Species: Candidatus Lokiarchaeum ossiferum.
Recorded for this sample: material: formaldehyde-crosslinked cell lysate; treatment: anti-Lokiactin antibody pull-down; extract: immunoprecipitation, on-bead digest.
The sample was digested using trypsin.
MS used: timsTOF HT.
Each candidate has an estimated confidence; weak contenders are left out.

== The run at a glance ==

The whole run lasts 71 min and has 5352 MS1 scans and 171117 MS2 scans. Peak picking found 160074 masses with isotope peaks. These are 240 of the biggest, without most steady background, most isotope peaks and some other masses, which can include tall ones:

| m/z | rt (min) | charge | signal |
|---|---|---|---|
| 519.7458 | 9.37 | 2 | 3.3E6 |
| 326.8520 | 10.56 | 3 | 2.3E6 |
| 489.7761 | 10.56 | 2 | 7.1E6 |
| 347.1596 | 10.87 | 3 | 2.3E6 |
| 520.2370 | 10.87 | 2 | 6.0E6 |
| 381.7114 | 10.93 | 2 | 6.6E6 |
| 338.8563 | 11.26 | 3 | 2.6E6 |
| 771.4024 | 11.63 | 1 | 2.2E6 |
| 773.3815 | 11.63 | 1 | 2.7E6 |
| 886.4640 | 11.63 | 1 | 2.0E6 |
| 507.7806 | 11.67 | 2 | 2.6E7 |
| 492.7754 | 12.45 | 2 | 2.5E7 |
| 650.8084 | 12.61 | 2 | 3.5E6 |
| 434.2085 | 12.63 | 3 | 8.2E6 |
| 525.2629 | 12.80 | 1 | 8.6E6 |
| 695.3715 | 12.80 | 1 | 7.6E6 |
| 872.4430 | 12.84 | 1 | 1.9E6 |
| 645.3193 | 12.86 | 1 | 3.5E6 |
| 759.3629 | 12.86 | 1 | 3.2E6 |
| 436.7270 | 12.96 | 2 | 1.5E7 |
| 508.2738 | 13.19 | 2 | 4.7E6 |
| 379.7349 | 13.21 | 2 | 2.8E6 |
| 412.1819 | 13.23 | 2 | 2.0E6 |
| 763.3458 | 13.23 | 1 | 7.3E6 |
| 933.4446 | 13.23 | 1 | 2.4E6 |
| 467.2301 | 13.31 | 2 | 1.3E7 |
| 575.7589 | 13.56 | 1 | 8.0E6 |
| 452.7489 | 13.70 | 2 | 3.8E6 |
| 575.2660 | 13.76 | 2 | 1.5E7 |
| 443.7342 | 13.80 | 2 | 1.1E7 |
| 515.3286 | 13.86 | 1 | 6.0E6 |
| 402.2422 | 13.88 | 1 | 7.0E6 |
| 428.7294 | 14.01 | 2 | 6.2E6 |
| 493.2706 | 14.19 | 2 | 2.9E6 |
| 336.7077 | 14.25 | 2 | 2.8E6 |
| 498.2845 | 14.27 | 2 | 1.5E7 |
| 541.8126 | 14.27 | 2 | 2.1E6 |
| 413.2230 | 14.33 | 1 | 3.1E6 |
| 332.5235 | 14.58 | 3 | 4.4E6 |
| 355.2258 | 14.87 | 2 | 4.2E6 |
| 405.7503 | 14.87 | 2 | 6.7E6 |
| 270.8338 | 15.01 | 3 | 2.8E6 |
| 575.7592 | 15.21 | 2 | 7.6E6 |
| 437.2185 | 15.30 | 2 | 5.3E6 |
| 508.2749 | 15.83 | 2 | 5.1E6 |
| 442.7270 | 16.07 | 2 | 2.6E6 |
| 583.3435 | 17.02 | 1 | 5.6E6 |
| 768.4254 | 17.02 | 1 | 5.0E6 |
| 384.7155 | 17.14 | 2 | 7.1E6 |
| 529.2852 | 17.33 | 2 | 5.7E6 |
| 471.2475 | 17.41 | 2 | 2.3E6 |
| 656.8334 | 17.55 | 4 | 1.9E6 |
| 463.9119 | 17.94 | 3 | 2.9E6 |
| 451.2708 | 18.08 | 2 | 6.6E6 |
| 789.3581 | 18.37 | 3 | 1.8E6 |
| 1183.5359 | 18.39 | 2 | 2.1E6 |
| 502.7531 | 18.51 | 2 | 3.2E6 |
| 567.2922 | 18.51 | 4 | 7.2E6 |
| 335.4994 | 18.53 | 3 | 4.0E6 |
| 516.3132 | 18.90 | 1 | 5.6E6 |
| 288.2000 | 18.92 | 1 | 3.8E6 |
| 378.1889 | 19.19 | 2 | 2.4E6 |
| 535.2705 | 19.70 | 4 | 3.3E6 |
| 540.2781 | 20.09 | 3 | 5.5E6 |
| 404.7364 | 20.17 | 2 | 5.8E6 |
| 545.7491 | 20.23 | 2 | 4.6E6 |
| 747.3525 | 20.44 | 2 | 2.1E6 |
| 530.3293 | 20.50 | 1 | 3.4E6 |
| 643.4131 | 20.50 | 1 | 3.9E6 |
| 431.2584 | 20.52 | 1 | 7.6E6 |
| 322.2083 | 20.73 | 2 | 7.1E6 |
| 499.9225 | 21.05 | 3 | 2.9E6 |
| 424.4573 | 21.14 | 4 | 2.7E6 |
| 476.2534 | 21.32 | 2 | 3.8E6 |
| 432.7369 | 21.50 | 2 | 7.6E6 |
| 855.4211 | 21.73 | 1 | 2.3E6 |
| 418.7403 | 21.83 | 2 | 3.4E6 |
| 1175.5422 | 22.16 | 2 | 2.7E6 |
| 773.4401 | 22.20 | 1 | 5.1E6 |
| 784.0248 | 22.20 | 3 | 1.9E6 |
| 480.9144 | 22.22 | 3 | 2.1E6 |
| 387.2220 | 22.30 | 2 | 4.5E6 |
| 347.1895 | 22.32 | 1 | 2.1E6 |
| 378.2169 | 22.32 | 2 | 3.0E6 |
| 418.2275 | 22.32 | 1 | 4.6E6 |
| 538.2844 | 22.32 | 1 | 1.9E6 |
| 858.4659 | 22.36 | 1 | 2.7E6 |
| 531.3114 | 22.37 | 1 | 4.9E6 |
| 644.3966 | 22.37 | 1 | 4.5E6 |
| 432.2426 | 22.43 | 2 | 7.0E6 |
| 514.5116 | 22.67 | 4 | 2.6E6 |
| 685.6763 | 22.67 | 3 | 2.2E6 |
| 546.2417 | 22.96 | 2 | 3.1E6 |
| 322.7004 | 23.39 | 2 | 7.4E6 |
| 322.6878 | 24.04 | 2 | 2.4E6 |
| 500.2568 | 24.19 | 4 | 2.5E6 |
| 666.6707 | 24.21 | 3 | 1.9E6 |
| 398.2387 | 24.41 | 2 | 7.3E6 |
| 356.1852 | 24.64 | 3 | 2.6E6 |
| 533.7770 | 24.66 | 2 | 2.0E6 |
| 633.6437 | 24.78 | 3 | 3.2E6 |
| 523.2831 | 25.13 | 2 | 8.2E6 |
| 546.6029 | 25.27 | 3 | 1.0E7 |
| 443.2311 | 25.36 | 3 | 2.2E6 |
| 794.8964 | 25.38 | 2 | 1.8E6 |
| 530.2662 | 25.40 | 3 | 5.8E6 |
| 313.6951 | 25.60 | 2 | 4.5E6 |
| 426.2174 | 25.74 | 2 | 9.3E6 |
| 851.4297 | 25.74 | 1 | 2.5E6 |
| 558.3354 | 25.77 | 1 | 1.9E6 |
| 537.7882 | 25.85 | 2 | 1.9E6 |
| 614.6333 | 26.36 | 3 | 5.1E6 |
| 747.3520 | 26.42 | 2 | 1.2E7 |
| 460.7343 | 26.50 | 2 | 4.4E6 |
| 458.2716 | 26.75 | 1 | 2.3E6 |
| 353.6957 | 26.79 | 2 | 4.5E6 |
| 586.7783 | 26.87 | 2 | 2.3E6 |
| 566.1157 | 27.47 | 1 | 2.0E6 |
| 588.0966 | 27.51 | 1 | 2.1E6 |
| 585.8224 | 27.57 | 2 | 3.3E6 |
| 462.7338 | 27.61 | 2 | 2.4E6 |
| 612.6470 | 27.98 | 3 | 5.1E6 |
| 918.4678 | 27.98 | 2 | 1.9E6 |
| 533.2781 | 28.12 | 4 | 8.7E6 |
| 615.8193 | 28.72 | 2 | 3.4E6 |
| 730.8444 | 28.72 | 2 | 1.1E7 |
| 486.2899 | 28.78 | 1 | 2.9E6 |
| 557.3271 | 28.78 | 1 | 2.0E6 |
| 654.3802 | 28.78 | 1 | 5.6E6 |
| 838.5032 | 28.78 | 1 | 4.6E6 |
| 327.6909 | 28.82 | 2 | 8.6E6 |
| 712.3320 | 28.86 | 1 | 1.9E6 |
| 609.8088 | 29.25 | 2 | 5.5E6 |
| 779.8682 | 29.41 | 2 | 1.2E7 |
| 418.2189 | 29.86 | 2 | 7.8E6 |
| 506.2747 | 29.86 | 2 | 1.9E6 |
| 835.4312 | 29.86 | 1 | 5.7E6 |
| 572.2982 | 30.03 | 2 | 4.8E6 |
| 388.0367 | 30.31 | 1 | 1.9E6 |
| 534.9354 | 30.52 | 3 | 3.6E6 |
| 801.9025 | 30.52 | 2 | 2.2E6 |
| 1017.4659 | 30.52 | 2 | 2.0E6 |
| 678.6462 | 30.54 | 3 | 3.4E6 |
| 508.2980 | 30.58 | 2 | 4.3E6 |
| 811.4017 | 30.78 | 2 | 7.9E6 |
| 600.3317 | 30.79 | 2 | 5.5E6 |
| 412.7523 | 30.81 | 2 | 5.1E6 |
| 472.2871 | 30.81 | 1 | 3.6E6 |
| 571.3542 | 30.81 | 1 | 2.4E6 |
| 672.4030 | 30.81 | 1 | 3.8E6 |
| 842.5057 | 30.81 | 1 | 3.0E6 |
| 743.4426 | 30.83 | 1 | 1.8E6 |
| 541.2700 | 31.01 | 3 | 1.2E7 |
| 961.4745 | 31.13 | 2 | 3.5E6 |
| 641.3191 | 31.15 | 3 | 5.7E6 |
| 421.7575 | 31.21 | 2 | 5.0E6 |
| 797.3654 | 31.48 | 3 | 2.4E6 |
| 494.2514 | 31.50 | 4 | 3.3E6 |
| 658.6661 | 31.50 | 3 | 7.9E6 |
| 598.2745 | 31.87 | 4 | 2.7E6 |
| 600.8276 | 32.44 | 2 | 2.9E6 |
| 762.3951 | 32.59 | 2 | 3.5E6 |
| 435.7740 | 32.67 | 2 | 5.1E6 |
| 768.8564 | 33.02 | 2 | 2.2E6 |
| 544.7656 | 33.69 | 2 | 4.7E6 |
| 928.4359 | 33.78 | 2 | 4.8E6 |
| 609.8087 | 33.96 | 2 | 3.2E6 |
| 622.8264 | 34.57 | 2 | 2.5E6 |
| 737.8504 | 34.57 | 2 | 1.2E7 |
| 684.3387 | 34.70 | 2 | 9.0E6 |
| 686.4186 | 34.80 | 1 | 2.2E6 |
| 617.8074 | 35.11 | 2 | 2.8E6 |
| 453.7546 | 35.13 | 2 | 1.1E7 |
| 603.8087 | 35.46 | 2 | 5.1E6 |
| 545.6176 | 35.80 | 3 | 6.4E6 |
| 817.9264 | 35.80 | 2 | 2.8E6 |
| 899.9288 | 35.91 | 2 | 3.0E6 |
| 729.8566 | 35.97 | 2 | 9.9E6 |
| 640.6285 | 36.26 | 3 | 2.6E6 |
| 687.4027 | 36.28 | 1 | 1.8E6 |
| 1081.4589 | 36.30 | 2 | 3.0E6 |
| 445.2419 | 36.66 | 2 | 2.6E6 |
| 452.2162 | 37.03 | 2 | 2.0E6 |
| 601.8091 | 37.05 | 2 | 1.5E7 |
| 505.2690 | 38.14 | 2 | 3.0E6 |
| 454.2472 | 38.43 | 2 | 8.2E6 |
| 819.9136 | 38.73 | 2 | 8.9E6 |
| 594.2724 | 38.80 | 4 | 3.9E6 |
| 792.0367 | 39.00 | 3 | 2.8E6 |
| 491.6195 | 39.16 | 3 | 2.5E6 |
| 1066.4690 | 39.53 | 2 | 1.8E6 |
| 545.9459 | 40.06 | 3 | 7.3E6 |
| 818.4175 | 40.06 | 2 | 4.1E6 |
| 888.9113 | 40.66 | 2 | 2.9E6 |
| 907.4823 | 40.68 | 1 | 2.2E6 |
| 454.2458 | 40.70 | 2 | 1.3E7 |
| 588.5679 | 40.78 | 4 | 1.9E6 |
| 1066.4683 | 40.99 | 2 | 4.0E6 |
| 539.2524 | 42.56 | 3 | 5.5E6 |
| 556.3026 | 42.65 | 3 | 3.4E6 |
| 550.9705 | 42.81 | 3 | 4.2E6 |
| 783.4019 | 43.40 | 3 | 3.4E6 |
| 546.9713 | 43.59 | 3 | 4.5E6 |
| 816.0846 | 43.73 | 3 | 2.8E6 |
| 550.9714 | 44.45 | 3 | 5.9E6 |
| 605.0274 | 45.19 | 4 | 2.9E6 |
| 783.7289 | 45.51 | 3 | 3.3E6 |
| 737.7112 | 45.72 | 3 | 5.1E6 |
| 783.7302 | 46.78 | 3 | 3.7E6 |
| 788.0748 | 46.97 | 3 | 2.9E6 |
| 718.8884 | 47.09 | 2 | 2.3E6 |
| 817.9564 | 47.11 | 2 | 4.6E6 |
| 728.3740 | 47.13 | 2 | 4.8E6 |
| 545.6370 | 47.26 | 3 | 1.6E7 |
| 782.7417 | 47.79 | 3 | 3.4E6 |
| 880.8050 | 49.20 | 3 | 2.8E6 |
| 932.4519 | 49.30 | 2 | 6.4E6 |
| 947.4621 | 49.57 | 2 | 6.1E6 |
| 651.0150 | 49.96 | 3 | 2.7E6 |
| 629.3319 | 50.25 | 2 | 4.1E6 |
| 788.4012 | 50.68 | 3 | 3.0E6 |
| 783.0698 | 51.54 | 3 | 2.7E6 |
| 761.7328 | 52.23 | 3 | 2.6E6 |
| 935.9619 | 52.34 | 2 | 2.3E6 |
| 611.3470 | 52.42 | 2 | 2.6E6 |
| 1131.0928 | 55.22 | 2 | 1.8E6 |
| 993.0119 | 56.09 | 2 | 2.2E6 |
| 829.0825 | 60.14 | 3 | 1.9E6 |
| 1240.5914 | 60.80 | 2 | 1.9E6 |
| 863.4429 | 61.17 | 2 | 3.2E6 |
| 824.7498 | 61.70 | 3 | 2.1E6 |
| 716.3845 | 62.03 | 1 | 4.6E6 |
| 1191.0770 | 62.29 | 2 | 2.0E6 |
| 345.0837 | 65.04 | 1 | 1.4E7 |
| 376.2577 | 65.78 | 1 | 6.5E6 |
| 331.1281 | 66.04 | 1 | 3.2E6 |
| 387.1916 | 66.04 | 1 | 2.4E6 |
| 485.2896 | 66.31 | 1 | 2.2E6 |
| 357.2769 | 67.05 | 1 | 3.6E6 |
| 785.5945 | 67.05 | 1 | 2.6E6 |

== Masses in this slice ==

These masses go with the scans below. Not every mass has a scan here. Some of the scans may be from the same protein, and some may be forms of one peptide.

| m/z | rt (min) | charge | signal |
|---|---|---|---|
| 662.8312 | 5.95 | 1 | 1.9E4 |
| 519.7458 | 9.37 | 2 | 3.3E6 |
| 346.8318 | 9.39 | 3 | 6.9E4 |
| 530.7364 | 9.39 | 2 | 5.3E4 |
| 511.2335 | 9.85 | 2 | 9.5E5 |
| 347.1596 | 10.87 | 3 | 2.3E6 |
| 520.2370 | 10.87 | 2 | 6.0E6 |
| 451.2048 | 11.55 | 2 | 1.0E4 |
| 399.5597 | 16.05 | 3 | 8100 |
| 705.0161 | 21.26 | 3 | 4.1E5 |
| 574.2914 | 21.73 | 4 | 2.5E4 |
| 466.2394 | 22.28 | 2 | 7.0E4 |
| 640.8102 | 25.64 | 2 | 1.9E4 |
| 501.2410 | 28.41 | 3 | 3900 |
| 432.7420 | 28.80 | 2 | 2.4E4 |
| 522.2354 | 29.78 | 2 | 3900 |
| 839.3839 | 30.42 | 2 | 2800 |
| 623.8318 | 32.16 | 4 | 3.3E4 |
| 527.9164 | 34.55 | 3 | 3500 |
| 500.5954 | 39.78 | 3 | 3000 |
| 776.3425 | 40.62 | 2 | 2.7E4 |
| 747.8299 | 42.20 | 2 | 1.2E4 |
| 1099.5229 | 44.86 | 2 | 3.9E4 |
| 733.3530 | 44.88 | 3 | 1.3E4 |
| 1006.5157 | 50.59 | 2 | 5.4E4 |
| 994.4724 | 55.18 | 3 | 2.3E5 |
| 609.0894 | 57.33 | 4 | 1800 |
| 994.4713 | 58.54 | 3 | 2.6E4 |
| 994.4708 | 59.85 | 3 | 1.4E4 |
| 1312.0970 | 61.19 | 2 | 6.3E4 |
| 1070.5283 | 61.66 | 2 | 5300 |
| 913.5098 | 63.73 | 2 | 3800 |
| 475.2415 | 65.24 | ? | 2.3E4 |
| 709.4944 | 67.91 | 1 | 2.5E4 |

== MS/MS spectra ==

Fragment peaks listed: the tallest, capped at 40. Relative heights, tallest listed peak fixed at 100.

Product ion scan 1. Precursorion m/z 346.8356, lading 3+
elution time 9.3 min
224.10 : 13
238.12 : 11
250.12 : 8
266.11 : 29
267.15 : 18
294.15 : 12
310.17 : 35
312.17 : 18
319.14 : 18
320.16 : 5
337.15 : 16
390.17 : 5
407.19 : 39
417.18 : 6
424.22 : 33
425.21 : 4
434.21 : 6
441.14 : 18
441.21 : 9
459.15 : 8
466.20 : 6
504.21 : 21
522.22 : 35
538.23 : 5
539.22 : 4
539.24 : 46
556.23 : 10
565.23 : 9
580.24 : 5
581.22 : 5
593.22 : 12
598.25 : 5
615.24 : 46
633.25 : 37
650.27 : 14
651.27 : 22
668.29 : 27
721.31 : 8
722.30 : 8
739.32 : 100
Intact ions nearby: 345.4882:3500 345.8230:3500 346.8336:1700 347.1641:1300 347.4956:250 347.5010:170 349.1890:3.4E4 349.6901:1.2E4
Assignments: 310.17 y2, 424.22 y3, 539.24 y4, 668.29 y5, 739.32 y6, 434.21 y7^2, 407.19 y3-NH3, 522.22 y4-NH3, 650.27 y5-H2O, 721.31 y6-H2O, 425.21 y7-H2O^2
Putative peptide: NGKAEDNYK, probability 99%

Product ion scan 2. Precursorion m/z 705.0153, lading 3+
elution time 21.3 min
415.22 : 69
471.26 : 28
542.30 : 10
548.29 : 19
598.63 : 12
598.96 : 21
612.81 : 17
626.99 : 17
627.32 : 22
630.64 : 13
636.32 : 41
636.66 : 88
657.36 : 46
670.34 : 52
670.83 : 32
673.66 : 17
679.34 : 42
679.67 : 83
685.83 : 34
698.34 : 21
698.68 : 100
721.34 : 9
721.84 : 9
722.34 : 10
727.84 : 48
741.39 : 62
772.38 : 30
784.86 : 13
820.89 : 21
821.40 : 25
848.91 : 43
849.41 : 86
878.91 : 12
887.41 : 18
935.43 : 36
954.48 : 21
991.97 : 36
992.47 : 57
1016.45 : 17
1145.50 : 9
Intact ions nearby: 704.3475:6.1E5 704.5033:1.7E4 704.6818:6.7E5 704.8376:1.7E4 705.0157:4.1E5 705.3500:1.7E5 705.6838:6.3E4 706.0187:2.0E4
Assignments: no ion series assigned
Putative peptide: unidentified

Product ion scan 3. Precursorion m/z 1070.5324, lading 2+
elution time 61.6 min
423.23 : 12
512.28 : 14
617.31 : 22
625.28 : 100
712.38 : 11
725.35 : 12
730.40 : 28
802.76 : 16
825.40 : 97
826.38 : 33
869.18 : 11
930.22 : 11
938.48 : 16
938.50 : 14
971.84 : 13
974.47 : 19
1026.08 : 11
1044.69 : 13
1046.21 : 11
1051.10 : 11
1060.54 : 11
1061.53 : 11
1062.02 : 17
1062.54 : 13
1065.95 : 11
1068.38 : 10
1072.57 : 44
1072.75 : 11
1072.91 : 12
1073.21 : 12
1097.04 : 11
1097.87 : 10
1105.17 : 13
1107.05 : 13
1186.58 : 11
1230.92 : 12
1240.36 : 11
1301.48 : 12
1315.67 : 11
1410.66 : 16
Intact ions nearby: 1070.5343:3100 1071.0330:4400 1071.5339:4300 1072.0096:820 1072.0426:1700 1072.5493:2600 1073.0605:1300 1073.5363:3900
Assignments: 423.23 y3, 625.28 y5, 825.40 y7, 938.48 y8, 1410.66 y12, 617.31 b6, 730.40 b7, 974.47 b9, 1315.67 b12, 512.28 b5-H2O, 712.38 b7-H2O, 1061.53 precursor-H2O^2, 1062.02 precursor-NH3^2
Putative peptide: LIDTSSLDEDLITVSDFEK, probability 90%

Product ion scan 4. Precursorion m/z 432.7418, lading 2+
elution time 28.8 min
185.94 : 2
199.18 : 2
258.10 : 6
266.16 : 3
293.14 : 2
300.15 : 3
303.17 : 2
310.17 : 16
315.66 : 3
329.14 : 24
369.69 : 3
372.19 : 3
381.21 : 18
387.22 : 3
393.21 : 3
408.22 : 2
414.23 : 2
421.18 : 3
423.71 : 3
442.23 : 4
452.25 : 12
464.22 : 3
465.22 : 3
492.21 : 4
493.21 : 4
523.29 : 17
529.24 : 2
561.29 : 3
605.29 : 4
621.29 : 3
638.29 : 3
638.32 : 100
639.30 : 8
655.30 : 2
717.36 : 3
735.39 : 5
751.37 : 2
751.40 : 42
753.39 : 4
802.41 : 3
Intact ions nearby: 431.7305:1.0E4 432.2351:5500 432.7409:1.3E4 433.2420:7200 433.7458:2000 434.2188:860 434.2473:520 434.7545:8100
Assignments: 381.21 y3, 452.25 y4, 523.29 y5, 638.32 y6, 751.40 y7, 621.29 y6-NH3, 199.18 a2, 300.15 LDA internal, 329.14 DAAA internal
Putative peptide: LLDAAAYK, probability 99%

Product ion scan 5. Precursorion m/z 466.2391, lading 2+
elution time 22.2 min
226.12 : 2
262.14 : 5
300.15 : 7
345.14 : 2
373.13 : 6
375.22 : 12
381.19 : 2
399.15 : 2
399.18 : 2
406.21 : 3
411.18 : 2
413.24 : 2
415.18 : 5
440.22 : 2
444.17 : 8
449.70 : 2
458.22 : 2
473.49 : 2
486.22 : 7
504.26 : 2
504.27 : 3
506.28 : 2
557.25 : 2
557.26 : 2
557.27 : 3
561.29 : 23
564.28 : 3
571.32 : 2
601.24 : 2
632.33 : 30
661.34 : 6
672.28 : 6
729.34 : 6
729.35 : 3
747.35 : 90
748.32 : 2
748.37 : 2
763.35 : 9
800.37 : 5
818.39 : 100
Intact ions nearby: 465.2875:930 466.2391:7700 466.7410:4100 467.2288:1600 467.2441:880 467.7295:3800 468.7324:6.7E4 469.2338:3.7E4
Assignments: 262.14 y2, 375.22 y3, 504.27 y4, 561.29 y5, 632.33 y6, 747.35 y7, 818.39 y8, 300.15 b3, 557.26 b6, 729.34 y7-H2O, 800.37 y8-H2O, 373.13 DAGE internal
Putative peptide: IADAGELDK, probability 99%

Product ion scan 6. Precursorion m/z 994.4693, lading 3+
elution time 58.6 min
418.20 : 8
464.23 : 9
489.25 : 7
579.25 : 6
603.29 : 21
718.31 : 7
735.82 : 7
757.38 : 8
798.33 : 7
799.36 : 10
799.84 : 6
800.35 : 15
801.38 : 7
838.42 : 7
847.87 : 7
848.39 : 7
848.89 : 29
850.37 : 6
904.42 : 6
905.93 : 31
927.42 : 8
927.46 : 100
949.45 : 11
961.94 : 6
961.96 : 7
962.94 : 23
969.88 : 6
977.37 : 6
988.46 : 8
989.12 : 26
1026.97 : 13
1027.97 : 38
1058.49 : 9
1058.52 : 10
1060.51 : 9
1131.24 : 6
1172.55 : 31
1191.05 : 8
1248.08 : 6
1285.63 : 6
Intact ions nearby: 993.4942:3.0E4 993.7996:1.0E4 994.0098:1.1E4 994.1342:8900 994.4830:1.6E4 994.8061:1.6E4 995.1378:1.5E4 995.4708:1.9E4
Assignments: 757.38 y6, 904.42 y7, 1060.51 y8, 848.89 y13^2, 1172.55 b11, 1285.63 b12, 838.42 b15^2, 988.46 precursor-H2O^3
Putative peptide: NNIPFGHIEAGIRSFDMRM(ox)PEEINR and a sodium ion in place of a proton (+21.982 Da), position not fixed by the fragments, probability 30%; else NNIPFGHIEAGIRSFDM(ox)RMPEEINR + a sodium ion in place of a proton (+21.982 Da) (site open), probability 5%
The fragments leave the site open.

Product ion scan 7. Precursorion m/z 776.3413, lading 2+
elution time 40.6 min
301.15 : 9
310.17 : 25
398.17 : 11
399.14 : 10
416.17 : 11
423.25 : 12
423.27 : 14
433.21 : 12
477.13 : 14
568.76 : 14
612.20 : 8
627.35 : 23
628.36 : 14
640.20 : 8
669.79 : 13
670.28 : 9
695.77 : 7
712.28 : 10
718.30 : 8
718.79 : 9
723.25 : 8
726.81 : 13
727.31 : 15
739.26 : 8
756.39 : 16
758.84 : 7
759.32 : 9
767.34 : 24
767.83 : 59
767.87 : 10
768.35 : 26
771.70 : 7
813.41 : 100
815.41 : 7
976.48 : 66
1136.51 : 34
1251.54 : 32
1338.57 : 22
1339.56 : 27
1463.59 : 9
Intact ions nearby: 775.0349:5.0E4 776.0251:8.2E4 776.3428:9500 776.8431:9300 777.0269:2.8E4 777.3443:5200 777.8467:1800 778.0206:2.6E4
Assignments: 310.17 y2, 423.27 y3, 627.35 y5, 756.39 y6, 813.41 y7, 976.48 y8, 1136.51 y9, 568.76 y9^2, 1251.54 y10, 1338.57 y11, 669.79 y11^2, 726.81 y12^2, 301.15 b3, 416.17 b4, 739.26 b6, 718.30 y12-NH3^2, 398.17 b4-H2O, 767.34 precursor-H2O^2, 767.83 precursor-NH3^2, 727.31 y12^2 iso1
Putative peptide: VNSDC(cam)YGEGFLYK, probability 99%

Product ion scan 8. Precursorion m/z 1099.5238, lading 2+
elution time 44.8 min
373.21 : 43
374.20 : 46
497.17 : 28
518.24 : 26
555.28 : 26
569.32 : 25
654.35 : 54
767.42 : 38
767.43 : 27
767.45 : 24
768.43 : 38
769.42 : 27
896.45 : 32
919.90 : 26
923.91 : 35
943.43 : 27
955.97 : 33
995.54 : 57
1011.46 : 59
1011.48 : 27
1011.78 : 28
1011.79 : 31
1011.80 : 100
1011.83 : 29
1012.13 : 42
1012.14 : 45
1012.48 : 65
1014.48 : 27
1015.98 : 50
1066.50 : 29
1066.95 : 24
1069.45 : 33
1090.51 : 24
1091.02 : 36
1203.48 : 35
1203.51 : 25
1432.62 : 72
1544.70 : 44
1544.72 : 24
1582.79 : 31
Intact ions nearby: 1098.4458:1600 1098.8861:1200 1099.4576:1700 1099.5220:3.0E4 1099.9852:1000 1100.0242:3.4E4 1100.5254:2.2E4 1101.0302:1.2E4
Assignments: 373.21 y3, 1203.51 y10, 1544.70 y13, 555.28 b6, 654.35 b7, 767.43 b8, 995.54 b10, 1090.51 precursor-H2O^2, 1091.02 precursor-NH3^2
Putative peptide: APISGEVIEVNEDLDDEPEK, probability 90%

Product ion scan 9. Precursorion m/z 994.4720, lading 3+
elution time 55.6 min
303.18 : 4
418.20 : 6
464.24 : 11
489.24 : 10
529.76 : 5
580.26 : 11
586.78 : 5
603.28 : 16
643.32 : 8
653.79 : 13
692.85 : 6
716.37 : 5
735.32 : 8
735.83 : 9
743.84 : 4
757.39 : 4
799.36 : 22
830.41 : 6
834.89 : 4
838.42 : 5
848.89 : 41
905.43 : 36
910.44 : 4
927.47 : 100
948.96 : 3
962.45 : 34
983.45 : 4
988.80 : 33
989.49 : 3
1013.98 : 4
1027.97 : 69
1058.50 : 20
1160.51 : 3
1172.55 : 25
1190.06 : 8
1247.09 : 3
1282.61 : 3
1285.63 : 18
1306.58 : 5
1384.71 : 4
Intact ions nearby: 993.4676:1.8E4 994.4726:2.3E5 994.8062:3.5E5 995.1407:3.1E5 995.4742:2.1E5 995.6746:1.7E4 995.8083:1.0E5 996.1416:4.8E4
Assignments: no ion series assigned
Putative peptide: unidentified

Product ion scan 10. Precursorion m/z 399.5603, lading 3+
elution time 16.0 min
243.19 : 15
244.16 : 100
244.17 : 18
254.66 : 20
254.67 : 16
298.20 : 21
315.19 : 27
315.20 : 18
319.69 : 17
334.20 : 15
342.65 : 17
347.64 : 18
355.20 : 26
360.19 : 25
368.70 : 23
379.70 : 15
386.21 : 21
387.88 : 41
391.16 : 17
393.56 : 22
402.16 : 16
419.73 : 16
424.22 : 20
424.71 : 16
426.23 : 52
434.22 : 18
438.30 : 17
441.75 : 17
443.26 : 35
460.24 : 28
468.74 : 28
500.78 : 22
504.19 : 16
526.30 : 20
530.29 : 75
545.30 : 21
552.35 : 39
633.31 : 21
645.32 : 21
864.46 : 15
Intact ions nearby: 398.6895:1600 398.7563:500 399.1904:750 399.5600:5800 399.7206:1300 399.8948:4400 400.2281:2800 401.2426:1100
Assignments: 355.20 y6^2, 368.70 b6^2, 443.26 y4-H2O, 360.19 b6-NH3^2, 393.56 precursor-H2O^3
Putative peptide: KVPYTFVNTK, probability 60%

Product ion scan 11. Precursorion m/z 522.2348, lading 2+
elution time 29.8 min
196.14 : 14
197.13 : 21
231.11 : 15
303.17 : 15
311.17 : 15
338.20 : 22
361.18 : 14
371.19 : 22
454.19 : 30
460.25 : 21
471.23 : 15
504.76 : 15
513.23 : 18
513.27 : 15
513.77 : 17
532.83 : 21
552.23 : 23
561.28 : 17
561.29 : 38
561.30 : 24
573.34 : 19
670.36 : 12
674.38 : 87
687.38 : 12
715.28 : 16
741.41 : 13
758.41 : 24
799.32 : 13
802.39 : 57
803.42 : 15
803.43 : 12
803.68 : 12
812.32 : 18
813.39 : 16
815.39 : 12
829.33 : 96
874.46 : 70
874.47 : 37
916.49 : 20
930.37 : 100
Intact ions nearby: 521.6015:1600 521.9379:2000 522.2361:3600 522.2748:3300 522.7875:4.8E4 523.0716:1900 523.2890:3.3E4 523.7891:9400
Assignments: 552.23 y4, 715.28 y5, 829.33 y6, 930.37 y7, 812.32 y6-NH3, 197.13 b2-H2O, 311.17 b3-H2O, 513.23 precursor-H2O^2
Putative peptide: ITNYMMDR, probability 98%

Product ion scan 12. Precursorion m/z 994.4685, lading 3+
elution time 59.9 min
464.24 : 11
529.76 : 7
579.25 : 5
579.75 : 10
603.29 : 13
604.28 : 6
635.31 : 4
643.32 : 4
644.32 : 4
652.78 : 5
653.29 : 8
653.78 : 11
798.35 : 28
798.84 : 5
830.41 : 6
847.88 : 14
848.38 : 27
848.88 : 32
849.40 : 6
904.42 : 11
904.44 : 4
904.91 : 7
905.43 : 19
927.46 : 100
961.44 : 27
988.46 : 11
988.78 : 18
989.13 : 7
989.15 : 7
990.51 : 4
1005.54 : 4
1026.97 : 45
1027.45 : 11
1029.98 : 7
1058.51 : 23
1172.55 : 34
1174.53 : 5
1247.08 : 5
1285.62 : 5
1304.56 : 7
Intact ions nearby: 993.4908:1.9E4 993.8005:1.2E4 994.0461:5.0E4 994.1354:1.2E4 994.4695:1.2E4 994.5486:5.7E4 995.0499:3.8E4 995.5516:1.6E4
Assignments: 904.42 y7, 653.78 y10^2, 848.88 y13^2, 905.43 y14^2, 643.32 b6, 1172.55 b11, 1285.62 b12, 961.44 b17^2, 1174.53 y9-NH3, 1027.45 b9-NH3, 988.46 precursor-H2O^3, 988.78 precursor-NH3^3
Putative peptide: NNIPFGHIEAGIRSFDMRM(ox)PEEINR and a sodium ion in place of a proton (+21.982 Da), position not fixed by the fragments, probability 30%; else NNIPFGHIEAGIRSFDMRMP(ox)EEINR, carrying a sodium ion in place of a proton (+21.982 Da) at an undetermined site, probability 5%
The fragments leave the site open.

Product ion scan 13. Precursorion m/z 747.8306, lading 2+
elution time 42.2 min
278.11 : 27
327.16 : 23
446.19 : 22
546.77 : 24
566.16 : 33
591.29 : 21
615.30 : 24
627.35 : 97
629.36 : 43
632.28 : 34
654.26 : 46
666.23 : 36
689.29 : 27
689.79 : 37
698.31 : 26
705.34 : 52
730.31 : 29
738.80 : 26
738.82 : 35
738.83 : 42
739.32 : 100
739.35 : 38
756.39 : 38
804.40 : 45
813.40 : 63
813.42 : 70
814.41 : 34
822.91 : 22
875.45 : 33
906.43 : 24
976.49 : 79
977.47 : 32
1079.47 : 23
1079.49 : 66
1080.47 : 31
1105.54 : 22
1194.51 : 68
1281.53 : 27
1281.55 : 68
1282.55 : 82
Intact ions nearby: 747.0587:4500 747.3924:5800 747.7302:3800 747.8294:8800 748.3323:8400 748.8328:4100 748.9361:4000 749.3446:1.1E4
Relative to scan 7, this peptide measures about 57.02 Da lighter. Shared peaks include that scan's y5, y6, y7 and y8. Moved by the same mass, divided by the ion's charge: that scan's y9 to 1079.49, y10 to 1194.51, y11 to 1281.55, y12^2 to 698.31.
Assignments: 627.35 y5, 756.39 y6, 813.42 y7, 976.49 y8, 1079.49 y9, 1194.51 y10, 1281.55 y11, 698.31 y12^2, 632.28 y11-H2O^2, 689.29 y12-H2O^2, 689.79 y12-NH3^2, 738.82 precursor-H2O^2, 739.32 precursor-NH3^2, 1282.55 y11 iso1
Putative peptide: VNSDCYGEGFLYK, probability 99%

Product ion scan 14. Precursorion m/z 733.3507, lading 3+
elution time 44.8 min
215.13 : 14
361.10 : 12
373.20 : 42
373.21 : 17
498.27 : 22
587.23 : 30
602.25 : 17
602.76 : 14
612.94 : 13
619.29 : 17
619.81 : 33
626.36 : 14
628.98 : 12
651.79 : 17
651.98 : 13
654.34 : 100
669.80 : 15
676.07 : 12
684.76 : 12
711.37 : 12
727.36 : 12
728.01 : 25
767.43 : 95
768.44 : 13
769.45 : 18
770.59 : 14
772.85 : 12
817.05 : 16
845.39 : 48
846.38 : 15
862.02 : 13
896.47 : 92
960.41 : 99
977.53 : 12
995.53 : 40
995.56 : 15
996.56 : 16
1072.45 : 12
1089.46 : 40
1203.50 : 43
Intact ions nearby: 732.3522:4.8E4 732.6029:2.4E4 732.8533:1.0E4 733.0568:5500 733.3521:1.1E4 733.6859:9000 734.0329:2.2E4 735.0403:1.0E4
The same neutral mass as scan 8, in a different charge state and at about the same time. Shared peaks include scan 8's b7, b8, b10, y3 and y10.
Assignments: 373.21 y3, 845.39 y7, 960.41 y8, 1089.46 y9, 1203.50 y10, 602.25 y10^2, 651.79 y11^2, 772.85 y13^2, 654.34 b7, 767.43 b8, 896.47 b9, 995.53 b10, 977.53 b10-H2O
Putative peptide: APISGEVIEVNEDLDDEPEK, probability 90%

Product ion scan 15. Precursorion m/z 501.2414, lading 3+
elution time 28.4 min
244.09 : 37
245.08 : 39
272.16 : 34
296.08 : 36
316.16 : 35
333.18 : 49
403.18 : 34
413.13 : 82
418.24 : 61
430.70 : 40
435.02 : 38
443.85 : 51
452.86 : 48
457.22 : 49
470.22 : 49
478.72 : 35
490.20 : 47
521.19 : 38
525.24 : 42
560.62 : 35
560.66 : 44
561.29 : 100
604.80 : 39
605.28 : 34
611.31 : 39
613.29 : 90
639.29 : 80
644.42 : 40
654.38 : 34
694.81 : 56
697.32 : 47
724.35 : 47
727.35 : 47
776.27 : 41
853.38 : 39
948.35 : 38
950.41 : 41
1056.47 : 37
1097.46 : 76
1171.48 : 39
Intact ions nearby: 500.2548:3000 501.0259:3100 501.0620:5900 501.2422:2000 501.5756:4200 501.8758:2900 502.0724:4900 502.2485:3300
Assignments: 333.18 y3, 561.29 y5, 724.35 y6, 1097.46 y9, 613.29 y10^2, 694.81 y11^2, 1056.47 b8, 950.41 y8-H2O, 316.16 b5-H2O^2
Putative peptide: LYKEDEYDLDAK, probability 99%

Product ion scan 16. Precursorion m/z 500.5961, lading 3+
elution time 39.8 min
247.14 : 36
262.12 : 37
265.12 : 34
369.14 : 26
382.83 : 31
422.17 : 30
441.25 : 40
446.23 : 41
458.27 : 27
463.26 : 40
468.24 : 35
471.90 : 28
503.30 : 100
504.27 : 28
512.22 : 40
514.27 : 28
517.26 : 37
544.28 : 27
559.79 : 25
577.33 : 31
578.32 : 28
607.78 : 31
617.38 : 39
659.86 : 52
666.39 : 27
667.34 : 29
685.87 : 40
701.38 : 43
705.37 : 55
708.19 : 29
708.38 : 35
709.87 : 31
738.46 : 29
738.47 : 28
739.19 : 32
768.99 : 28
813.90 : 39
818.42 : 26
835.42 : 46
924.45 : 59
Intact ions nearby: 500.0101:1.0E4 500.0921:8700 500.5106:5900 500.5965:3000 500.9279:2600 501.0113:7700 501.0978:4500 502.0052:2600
Assignments: 463.26 y4, 705.37 y6, 503.30 b4, 924.45 b7, 446.23 y4-NH3
Putative peptide: KFNLYEEIQTSK, probability 90%

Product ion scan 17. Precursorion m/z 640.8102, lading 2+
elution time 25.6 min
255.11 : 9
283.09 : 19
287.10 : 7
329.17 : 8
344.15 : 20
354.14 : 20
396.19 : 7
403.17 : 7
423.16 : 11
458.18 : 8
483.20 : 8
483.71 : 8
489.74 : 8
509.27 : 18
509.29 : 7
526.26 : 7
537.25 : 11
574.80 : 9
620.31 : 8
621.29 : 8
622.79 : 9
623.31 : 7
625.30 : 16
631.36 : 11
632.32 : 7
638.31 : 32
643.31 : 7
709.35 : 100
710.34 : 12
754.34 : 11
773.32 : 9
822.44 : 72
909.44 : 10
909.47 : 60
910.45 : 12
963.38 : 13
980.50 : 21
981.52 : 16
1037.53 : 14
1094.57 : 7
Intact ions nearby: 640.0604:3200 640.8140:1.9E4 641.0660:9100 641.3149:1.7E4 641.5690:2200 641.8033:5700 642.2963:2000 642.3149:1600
Assignments: no ion series assigned
Putative peptide: no peptide assigned

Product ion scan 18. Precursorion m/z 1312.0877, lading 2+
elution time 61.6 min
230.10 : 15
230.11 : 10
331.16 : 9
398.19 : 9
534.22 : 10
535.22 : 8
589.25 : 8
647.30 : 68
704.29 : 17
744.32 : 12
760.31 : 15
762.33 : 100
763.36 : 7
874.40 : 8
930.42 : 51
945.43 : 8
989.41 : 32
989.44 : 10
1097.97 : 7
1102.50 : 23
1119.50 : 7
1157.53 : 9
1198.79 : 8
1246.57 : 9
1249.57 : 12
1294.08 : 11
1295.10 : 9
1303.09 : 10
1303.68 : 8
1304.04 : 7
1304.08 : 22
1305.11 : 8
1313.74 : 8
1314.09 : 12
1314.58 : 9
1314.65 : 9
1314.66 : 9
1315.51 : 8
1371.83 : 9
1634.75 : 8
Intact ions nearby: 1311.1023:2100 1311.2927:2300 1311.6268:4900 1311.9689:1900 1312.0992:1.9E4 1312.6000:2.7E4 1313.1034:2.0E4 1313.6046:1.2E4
Assignments: 989.44 y8, 1246.57 y10, 1249.57 b10, 1634.75 b13, 744.32 y6-NH3, 760.31 b6-H2O, 1303.09 precursor-H2O^2
Putative peptide: (ac)-MTENPYNQKTQKEIDQDQNEK, probability 40%

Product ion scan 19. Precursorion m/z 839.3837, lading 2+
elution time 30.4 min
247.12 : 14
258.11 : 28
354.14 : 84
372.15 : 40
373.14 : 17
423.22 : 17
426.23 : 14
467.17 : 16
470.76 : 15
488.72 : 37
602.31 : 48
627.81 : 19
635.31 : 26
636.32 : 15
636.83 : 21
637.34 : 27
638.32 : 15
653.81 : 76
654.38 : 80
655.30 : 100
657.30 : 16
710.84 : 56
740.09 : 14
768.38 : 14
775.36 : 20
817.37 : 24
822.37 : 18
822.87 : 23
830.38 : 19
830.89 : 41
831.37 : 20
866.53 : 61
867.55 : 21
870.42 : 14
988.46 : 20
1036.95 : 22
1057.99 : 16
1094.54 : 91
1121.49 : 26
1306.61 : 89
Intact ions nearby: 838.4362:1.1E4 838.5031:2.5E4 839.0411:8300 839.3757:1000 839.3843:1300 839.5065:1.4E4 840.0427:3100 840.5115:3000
Assignments: 655.30 y5, 768.38 y6, 1094.54 y9, 1306.61 y11, 653.81 y11^2, 710.84 y12^2, 258.11 b2, 372.15 b3, 354.14 b3-H2O, 830.38 precursor-H2O^2
Putative peptide: EQNPDPQTISEYEK, probability 90%

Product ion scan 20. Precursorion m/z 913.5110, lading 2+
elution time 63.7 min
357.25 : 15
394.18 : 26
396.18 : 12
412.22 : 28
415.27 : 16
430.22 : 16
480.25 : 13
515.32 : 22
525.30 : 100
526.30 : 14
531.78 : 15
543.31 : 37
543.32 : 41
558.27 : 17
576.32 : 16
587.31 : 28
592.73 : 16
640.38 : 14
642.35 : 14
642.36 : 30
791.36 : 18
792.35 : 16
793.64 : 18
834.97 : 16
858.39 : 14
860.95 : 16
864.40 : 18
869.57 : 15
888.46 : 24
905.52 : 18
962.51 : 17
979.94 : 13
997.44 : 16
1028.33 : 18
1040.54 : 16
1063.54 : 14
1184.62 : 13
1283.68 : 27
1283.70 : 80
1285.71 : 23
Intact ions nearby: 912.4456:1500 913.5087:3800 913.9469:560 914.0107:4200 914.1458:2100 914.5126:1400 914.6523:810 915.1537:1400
Assignments: 357.25 y3, 1283.70 y12, 642.35 y12^2, 430.22 b5, 543.31 b6, 640.38 b7, 412.22 b5-H2O, 525.30 b6-H2O, 515.32 a6
Putative peptide: SAGITIPC(cam)SALAVLDIPK, probability 60%

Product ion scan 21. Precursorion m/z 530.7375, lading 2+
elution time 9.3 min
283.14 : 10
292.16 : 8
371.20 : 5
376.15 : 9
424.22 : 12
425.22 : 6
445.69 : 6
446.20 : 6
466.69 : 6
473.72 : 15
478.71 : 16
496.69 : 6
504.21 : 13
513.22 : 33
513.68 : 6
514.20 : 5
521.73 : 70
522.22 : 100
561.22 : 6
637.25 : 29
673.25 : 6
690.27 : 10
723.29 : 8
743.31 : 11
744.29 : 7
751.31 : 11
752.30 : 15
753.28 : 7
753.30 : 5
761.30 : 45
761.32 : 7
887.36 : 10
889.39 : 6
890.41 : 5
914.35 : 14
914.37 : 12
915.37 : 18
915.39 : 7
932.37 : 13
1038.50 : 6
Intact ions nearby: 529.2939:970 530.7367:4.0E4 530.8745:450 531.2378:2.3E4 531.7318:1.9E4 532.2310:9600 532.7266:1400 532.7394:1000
Compared with scan 1, this peptide measures about 21.98 Da heavier. Recurring here: scan 1's y3. Moved by the same mass: scan 1's y5 to 690.27, y6 to 761.30.
Assignments: 424.22 y3, 690.27 y5, 761.30 y6, 889.39 y7, 473.72 y8^2, 371.20 b4, 522.22 b5, 637.25 b6, 751.31 b7, 376.15 b7^2, 914.37 b8, 292.16 y2-H2O, 673.25 y5-NH3, 743.31 y6-H2O, 744.29 y6-NH3, 283.14 b3-NH3, 504.21 b5-H2O, 521.73 precursor-H2O^2
Putative peptide: NGKAEDNYK plus a sodium ion in place of a proton (+21.982 Da), site not determined, probability 90%

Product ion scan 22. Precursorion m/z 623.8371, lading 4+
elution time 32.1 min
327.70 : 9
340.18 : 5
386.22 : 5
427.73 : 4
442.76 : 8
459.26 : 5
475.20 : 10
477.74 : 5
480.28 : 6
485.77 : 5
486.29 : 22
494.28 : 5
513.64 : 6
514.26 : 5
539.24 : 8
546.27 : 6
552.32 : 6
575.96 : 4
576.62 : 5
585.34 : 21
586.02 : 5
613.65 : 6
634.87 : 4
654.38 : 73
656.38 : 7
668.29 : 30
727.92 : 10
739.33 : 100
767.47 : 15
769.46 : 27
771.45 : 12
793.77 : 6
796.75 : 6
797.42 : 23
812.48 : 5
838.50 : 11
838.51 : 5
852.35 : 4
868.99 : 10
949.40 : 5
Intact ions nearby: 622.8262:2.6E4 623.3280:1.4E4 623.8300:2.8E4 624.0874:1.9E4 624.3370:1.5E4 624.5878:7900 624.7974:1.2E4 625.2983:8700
Assignments: no ion series assigned
Putative peptide: no confident match

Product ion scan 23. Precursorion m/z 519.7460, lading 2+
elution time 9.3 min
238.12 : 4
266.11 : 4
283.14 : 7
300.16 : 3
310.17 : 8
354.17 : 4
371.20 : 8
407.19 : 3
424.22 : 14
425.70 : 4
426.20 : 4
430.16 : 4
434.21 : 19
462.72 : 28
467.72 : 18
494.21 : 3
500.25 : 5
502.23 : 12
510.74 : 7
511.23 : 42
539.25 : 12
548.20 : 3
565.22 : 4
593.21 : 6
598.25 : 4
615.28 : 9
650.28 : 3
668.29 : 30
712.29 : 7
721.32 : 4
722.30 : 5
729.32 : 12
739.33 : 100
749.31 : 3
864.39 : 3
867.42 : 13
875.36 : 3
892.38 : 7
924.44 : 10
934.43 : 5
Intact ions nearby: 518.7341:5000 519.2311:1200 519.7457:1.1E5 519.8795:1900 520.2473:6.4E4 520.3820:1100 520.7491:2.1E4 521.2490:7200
The same neutral mass as scan 1, at another charge and at about the same time. The peaks in common include scan 1's y2, y3, y4, y5, y6 and y7^2.
Assignments: 310.17 y2, 424.22 y3, 539.25 y4, 668.29 y5, 739.33 y6, 867.42 y7, 434.21 y7^2, 924.44 y8, 462.72 y8^2, 300.16 b3, 371.20 b4, 500.25 b5, 615.28 b6, 729.32 b7, 892.38 b8, 407.19 y3-NH3, 650.28 y5-H2O, 721.32 y6-H2O, 722.30 y6-NH3, 425.70 y7-NH3^2, 283.14 b3-NH3, 354.17 b4-NH3, 598.25 b6-NH3, 712.29 b7-NH3, 875.36 b8-NH3, 864.39 a8, 510.74 precursor-H2O^2, 511.23 precursor-NH3^2, 430.16 AEDN internal, 426.20 y7-NH3^2 iso1
Putative peptide: NGKAEDNYK, probability 99%

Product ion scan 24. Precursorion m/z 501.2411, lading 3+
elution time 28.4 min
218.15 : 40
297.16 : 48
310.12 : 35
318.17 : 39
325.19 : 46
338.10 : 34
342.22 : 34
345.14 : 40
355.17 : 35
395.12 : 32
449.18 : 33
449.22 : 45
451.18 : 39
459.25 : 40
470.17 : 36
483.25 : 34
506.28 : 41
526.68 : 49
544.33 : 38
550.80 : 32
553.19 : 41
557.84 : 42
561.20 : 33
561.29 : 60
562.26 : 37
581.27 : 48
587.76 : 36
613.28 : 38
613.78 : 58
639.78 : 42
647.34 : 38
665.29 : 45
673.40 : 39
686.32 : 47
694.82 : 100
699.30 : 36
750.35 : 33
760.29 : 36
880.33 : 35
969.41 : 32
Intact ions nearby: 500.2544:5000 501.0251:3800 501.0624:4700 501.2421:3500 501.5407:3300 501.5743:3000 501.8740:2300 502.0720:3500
The same precursor as scan 15 and at about the same time. The peaks in common include scan 15's y5, y10^2 and y11^2.
Assignments: 561.29 y5, 613.28 y10^2, 694.82 y11^2, 613.78 y10^2 iso1
Putative peptide: LYKEDEYDLDAK, probability 90%

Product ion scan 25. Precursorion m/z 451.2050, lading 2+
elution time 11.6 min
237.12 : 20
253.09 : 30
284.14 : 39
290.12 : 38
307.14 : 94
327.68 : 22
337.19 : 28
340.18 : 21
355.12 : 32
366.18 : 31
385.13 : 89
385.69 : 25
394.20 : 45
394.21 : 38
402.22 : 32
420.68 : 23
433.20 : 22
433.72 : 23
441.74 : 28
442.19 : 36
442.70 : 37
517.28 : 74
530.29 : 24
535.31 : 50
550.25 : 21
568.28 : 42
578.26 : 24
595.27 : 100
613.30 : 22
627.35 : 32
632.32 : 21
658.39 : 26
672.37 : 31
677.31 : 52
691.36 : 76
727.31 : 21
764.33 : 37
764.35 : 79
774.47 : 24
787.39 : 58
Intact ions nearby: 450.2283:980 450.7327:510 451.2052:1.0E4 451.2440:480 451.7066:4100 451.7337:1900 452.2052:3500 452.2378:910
Assignments: 307.14 y2, 517.28 y4, 677.31 y5, 764.35 y6, 385.13 b3, 595.27 b5, 290.12 y2-NH3, 402.22 y3-H2O, 442.19 precursor-H2O^2, 442.70 precursor-NH3^2
Putative peptide: HSC(cam)PIC(cam)K, probability 90%

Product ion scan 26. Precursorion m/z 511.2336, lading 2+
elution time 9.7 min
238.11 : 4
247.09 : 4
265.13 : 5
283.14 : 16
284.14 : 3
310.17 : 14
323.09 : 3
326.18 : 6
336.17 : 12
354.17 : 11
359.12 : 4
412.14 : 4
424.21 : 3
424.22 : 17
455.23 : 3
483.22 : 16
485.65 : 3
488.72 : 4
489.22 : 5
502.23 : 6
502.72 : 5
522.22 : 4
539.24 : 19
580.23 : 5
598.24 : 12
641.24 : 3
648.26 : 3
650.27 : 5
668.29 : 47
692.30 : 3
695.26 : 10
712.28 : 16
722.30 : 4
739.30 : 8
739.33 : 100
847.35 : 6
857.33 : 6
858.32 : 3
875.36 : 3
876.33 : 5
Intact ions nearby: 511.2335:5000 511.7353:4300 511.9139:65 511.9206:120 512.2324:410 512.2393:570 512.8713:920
Compared with scan 23, the neutral mass is about 17.02 Da lighter. Recurring here: that scan's y2, y3, y4, y5 and y6. Moved by the same mass: that scan's b3 to 283.14, b5 to 483.22, b6 to 598.24, b7 to 712.28, b8 to 875.36.
Assignments: 310.17 y2, 424.22 y3, 539.24 y4, 668.29 y5, 739.33 y6, 283.14 b3, 483.22 b5, 598.24 b6, 712.28 b7, 875.36 b8, 522.22 y4-NH3, 650.27 y5-H2O, 722.30 y6-NH3, 265.13 b3-H2O, 336.17 b4-H2O, 580.23 b6-H2O, 695.26 b7-NH3, 857.33 b8-H2O, 858.32 b8-NH3, 847.35 a8, 502.23 precursor-H2O^2, 502.72 precursor-NH3^2, 359.12 EDN internal
Putative peptide: N(-nh3)GKAEDNYK, probability 75%

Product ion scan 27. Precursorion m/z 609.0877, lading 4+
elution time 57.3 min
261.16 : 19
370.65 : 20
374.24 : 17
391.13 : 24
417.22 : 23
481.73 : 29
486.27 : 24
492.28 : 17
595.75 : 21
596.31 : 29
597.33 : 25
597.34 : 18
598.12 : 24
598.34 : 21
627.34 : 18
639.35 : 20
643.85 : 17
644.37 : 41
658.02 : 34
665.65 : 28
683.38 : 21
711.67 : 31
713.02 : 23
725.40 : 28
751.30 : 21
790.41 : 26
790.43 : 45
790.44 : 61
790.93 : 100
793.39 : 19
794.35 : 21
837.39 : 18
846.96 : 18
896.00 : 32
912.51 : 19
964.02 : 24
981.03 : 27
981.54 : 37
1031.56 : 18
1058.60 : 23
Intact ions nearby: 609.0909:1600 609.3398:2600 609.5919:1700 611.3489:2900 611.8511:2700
Assignments: 1058.60 y9, 683.38 y12^2, 790.43 y14^2, 846.96 y15^2, 597.34 y16^3, 981.03 y18^2, 261.16 b2, 374.24 b3, 644.37 b6, 912.51 y8-NH3, 639.35 y11-NH3^2, 627.34 b6-NH3, 981.54 y18^2 iso1
Putative peptide: IFLVGNPIVDAVHENIEIANKK, probability 90%

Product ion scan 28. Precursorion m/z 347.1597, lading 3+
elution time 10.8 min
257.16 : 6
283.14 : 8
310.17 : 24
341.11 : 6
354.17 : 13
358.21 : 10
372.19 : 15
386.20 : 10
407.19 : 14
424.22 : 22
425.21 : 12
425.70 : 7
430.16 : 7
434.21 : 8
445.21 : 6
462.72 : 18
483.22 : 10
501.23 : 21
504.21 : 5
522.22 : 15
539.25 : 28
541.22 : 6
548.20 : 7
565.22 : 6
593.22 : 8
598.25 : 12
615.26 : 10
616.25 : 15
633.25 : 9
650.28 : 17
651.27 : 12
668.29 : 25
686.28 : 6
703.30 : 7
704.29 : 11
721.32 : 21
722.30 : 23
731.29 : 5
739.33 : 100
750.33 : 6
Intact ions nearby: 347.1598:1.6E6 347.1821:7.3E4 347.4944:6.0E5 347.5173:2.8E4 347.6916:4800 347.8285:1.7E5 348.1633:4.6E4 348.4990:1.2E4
Relative to scan 1, this peptide measures about 0.97 Da heavier. Recurring here: scan 1's y2, y3, y4, y5, y6 and y7^2.
Assignments: 310.17 y2, 424.22 y3, 539.25 y4, 668.29 y5, 739.33 y6, 434.21 y7^2, 462.72 y8^2, 372.19 b4, 501.23 b5, 616.25 b6, 407.19 y3-NH3, 522.22 y4-NH3, 650.28 y5-H2O, 721.32 y6-H2O, 722.30 y6-NH3, 425.21 y7-H2O^2, 425.70 y7-NH3^2, 283.14 b3-H2O, 354.17 b4-H2O, 483.22 b5-H2O, 598.25 b6-H2O, 386.20 GKAE internal, 430.16 AEDN internal
Putative peptide: N(deam)GKAEDNYK, probability 99%

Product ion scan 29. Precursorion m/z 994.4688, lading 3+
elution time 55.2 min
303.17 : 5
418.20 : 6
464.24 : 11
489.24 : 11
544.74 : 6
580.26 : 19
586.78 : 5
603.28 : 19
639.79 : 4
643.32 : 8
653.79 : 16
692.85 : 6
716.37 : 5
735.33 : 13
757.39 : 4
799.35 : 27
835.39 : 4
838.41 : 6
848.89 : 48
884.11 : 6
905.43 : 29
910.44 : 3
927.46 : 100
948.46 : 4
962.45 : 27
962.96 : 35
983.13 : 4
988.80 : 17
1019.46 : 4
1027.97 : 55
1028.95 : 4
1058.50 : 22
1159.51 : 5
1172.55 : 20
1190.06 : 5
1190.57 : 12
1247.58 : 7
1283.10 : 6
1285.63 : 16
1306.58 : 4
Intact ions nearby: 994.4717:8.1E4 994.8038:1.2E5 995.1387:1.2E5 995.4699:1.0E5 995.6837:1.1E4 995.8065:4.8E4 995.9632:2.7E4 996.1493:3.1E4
Assignments: no ion series assigned
Putative peptide: unknown

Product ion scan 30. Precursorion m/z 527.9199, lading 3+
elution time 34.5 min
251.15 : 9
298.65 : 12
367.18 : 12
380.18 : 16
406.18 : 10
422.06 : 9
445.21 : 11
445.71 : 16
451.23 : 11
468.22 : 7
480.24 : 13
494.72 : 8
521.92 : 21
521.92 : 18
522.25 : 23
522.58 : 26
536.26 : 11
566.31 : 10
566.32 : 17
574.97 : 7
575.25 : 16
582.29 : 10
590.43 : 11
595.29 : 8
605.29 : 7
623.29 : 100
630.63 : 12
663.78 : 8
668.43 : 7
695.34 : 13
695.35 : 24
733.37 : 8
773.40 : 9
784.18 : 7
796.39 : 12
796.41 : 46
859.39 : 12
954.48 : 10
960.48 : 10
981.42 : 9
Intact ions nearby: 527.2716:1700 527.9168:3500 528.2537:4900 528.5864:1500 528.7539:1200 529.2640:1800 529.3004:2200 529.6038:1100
Assignments: 566.31 y4, 695.35 y5, 796.41 y6, 480.24 y7^2, 623.29 b5, 468.22 b4-H2O, 605.29 b5-H2O, 595.29 a5, 521.92 precursor-H2O^3, 522.25 precursor-NH3^3, 522.58 precursor-NH3^3 iso1
Putative peptide: ERAEHYTEMFIR, probability 90%

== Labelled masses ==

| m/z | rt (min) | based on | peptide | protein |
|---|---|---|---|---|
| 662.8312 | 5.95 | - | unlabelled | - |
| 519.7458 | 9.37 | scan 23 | NGKAEDNYK | - |
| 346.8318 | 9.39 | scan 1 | NGKAEDNYK | - |
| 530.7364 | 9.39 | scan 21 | NGKAEDNYK, carrying a sodium ion in place of a proton (+21.982 Da) at an undetermined site | - |
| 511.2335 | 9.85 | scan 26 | N(-nh3)GKAEDNYK (uncertain) | - |
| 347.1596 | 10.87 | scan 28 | N(deam)GKAEDNYK | - |
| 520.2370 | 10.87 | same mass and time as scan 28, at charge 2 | N(deam)GKAEDNYK | - |
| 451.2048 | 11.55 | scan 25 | HSC(cam)PIC(cam)K | RING-type domain-containing protein (A0ABY6HS92) |
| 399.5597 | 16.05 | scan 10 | KVPYTFVNTK (uncertain) | 50S ribosomal protein L7Ae (A0ABY6HNB2), if the peptide is right |
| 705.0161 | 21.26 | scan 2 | unlabelled | - |
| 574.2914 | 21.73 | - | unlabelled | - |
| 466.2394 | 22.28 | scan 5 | IADAGELDK | gcvH |
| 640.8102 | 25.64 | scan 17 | unlabelled | - |
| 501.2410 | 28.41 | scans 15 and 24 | LYKEDEYDLDAK | Hydrogenase maturation protease (A0ABY6HP97) |
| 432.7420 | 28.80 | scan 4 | LLDAAAYK | gcvH |
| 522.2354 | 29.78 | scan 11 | ITNYMMDR | GTP-binding protein (A0ABY6I1S8) |
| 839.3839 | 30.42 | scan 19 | EQNPDPQTISEYEK | Uncharacterized protein (A0ABY6HX40) |
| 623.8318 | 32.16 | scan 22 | unlabelled | - |
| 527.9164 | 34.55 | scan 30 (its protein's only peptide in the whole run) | ERAEHYTEMFIR | Carnitine operon protein CaiE (A0ABY6HVQ0) (rests on one peptide) |
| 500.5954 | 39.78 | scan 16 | KFNLYEEIQTSK | UDP-N-acetylglucosamine 2-epimerase (A0ABY6HWX1) |
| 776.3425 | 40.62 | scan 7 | VNSDC(cam)YGEGFLYK | gcvH |
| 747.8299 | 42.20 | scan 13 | VNSDCYGEGFLYK | gcvH |
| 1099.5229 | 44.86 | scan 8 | APISGEVIEVNEDLDDEPEK | gcvH |
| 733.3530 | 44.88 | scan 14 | APISGEVIEVNEDLDDEPEK | gcvH |
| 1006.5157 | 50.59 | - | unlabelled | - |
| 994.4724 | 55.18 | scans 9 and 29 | unlabelled | - |
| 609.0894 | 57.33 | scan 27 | IFLVGNPIVDAVHENIEIANKK | UDP-N-acetylglucosamine 2-epimerase (A0ABY6HWX1) |
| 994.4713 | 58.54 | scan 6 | NNIPFGHIEAGIRSFDMRM(ox)PEEINR with a sodium ion in place of a proton (+21.982 Da); the site is not settled (only a guess) | UDP-N-acetylglucosamine 2-epimerase (A0ABY6HWX1), if the peptide is right |
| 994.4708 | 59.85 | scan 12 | NNIPFGHIEAGIRSFDMRM(ox)PEEINR and a sodium ion in place of a proton (+21.982 Da), position not fixed by the fragments (only a guess) | UDP-N-acetylglucosamine 2-epimerase (A0ABY6HWX1), if the peptide is right |
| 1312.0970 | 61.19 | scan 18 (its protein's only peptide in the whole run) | (ac)-MTENPYNQKTQKEIDQDQNEK (only a guess) | Uncharacterized protein (A0ABY6HLT7), if the peptide is right (rests on one peptide) |
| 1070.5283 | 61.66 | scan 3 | LIDTSSLDEDLITVSDFEK | UDP-N-acetylglucosamine 2-epimerase (A0ABY6HWX1) |
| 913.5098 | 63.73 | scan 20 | SAGITIPC(cam)SALAVLDIPK (uncertain) | 50S ribosomal protein L7Ae (A0ABY6HNB2), if the peptide is right |
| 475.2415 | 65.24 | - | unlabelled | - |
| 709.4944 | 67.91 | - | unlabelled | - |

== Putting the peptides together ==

- Scans 3, 16 and 27: 3 peptides of UDP-N-acetylglucosamine 2-epimerase (NEF87_004311, A0ABY6HWX1). These scans cover residues 172-193, 254-265 and 396-414 of its 450 residues. Scans 6 and 12 may belong here too.
- Scans 4, 5, 7, 8, 13 and 14: 4 peptides of Probable glycine cleavage system H protein (gcvH, A0ABY6HRU6). These scans cover residues 71-103 and 106-122 of its 125 residues.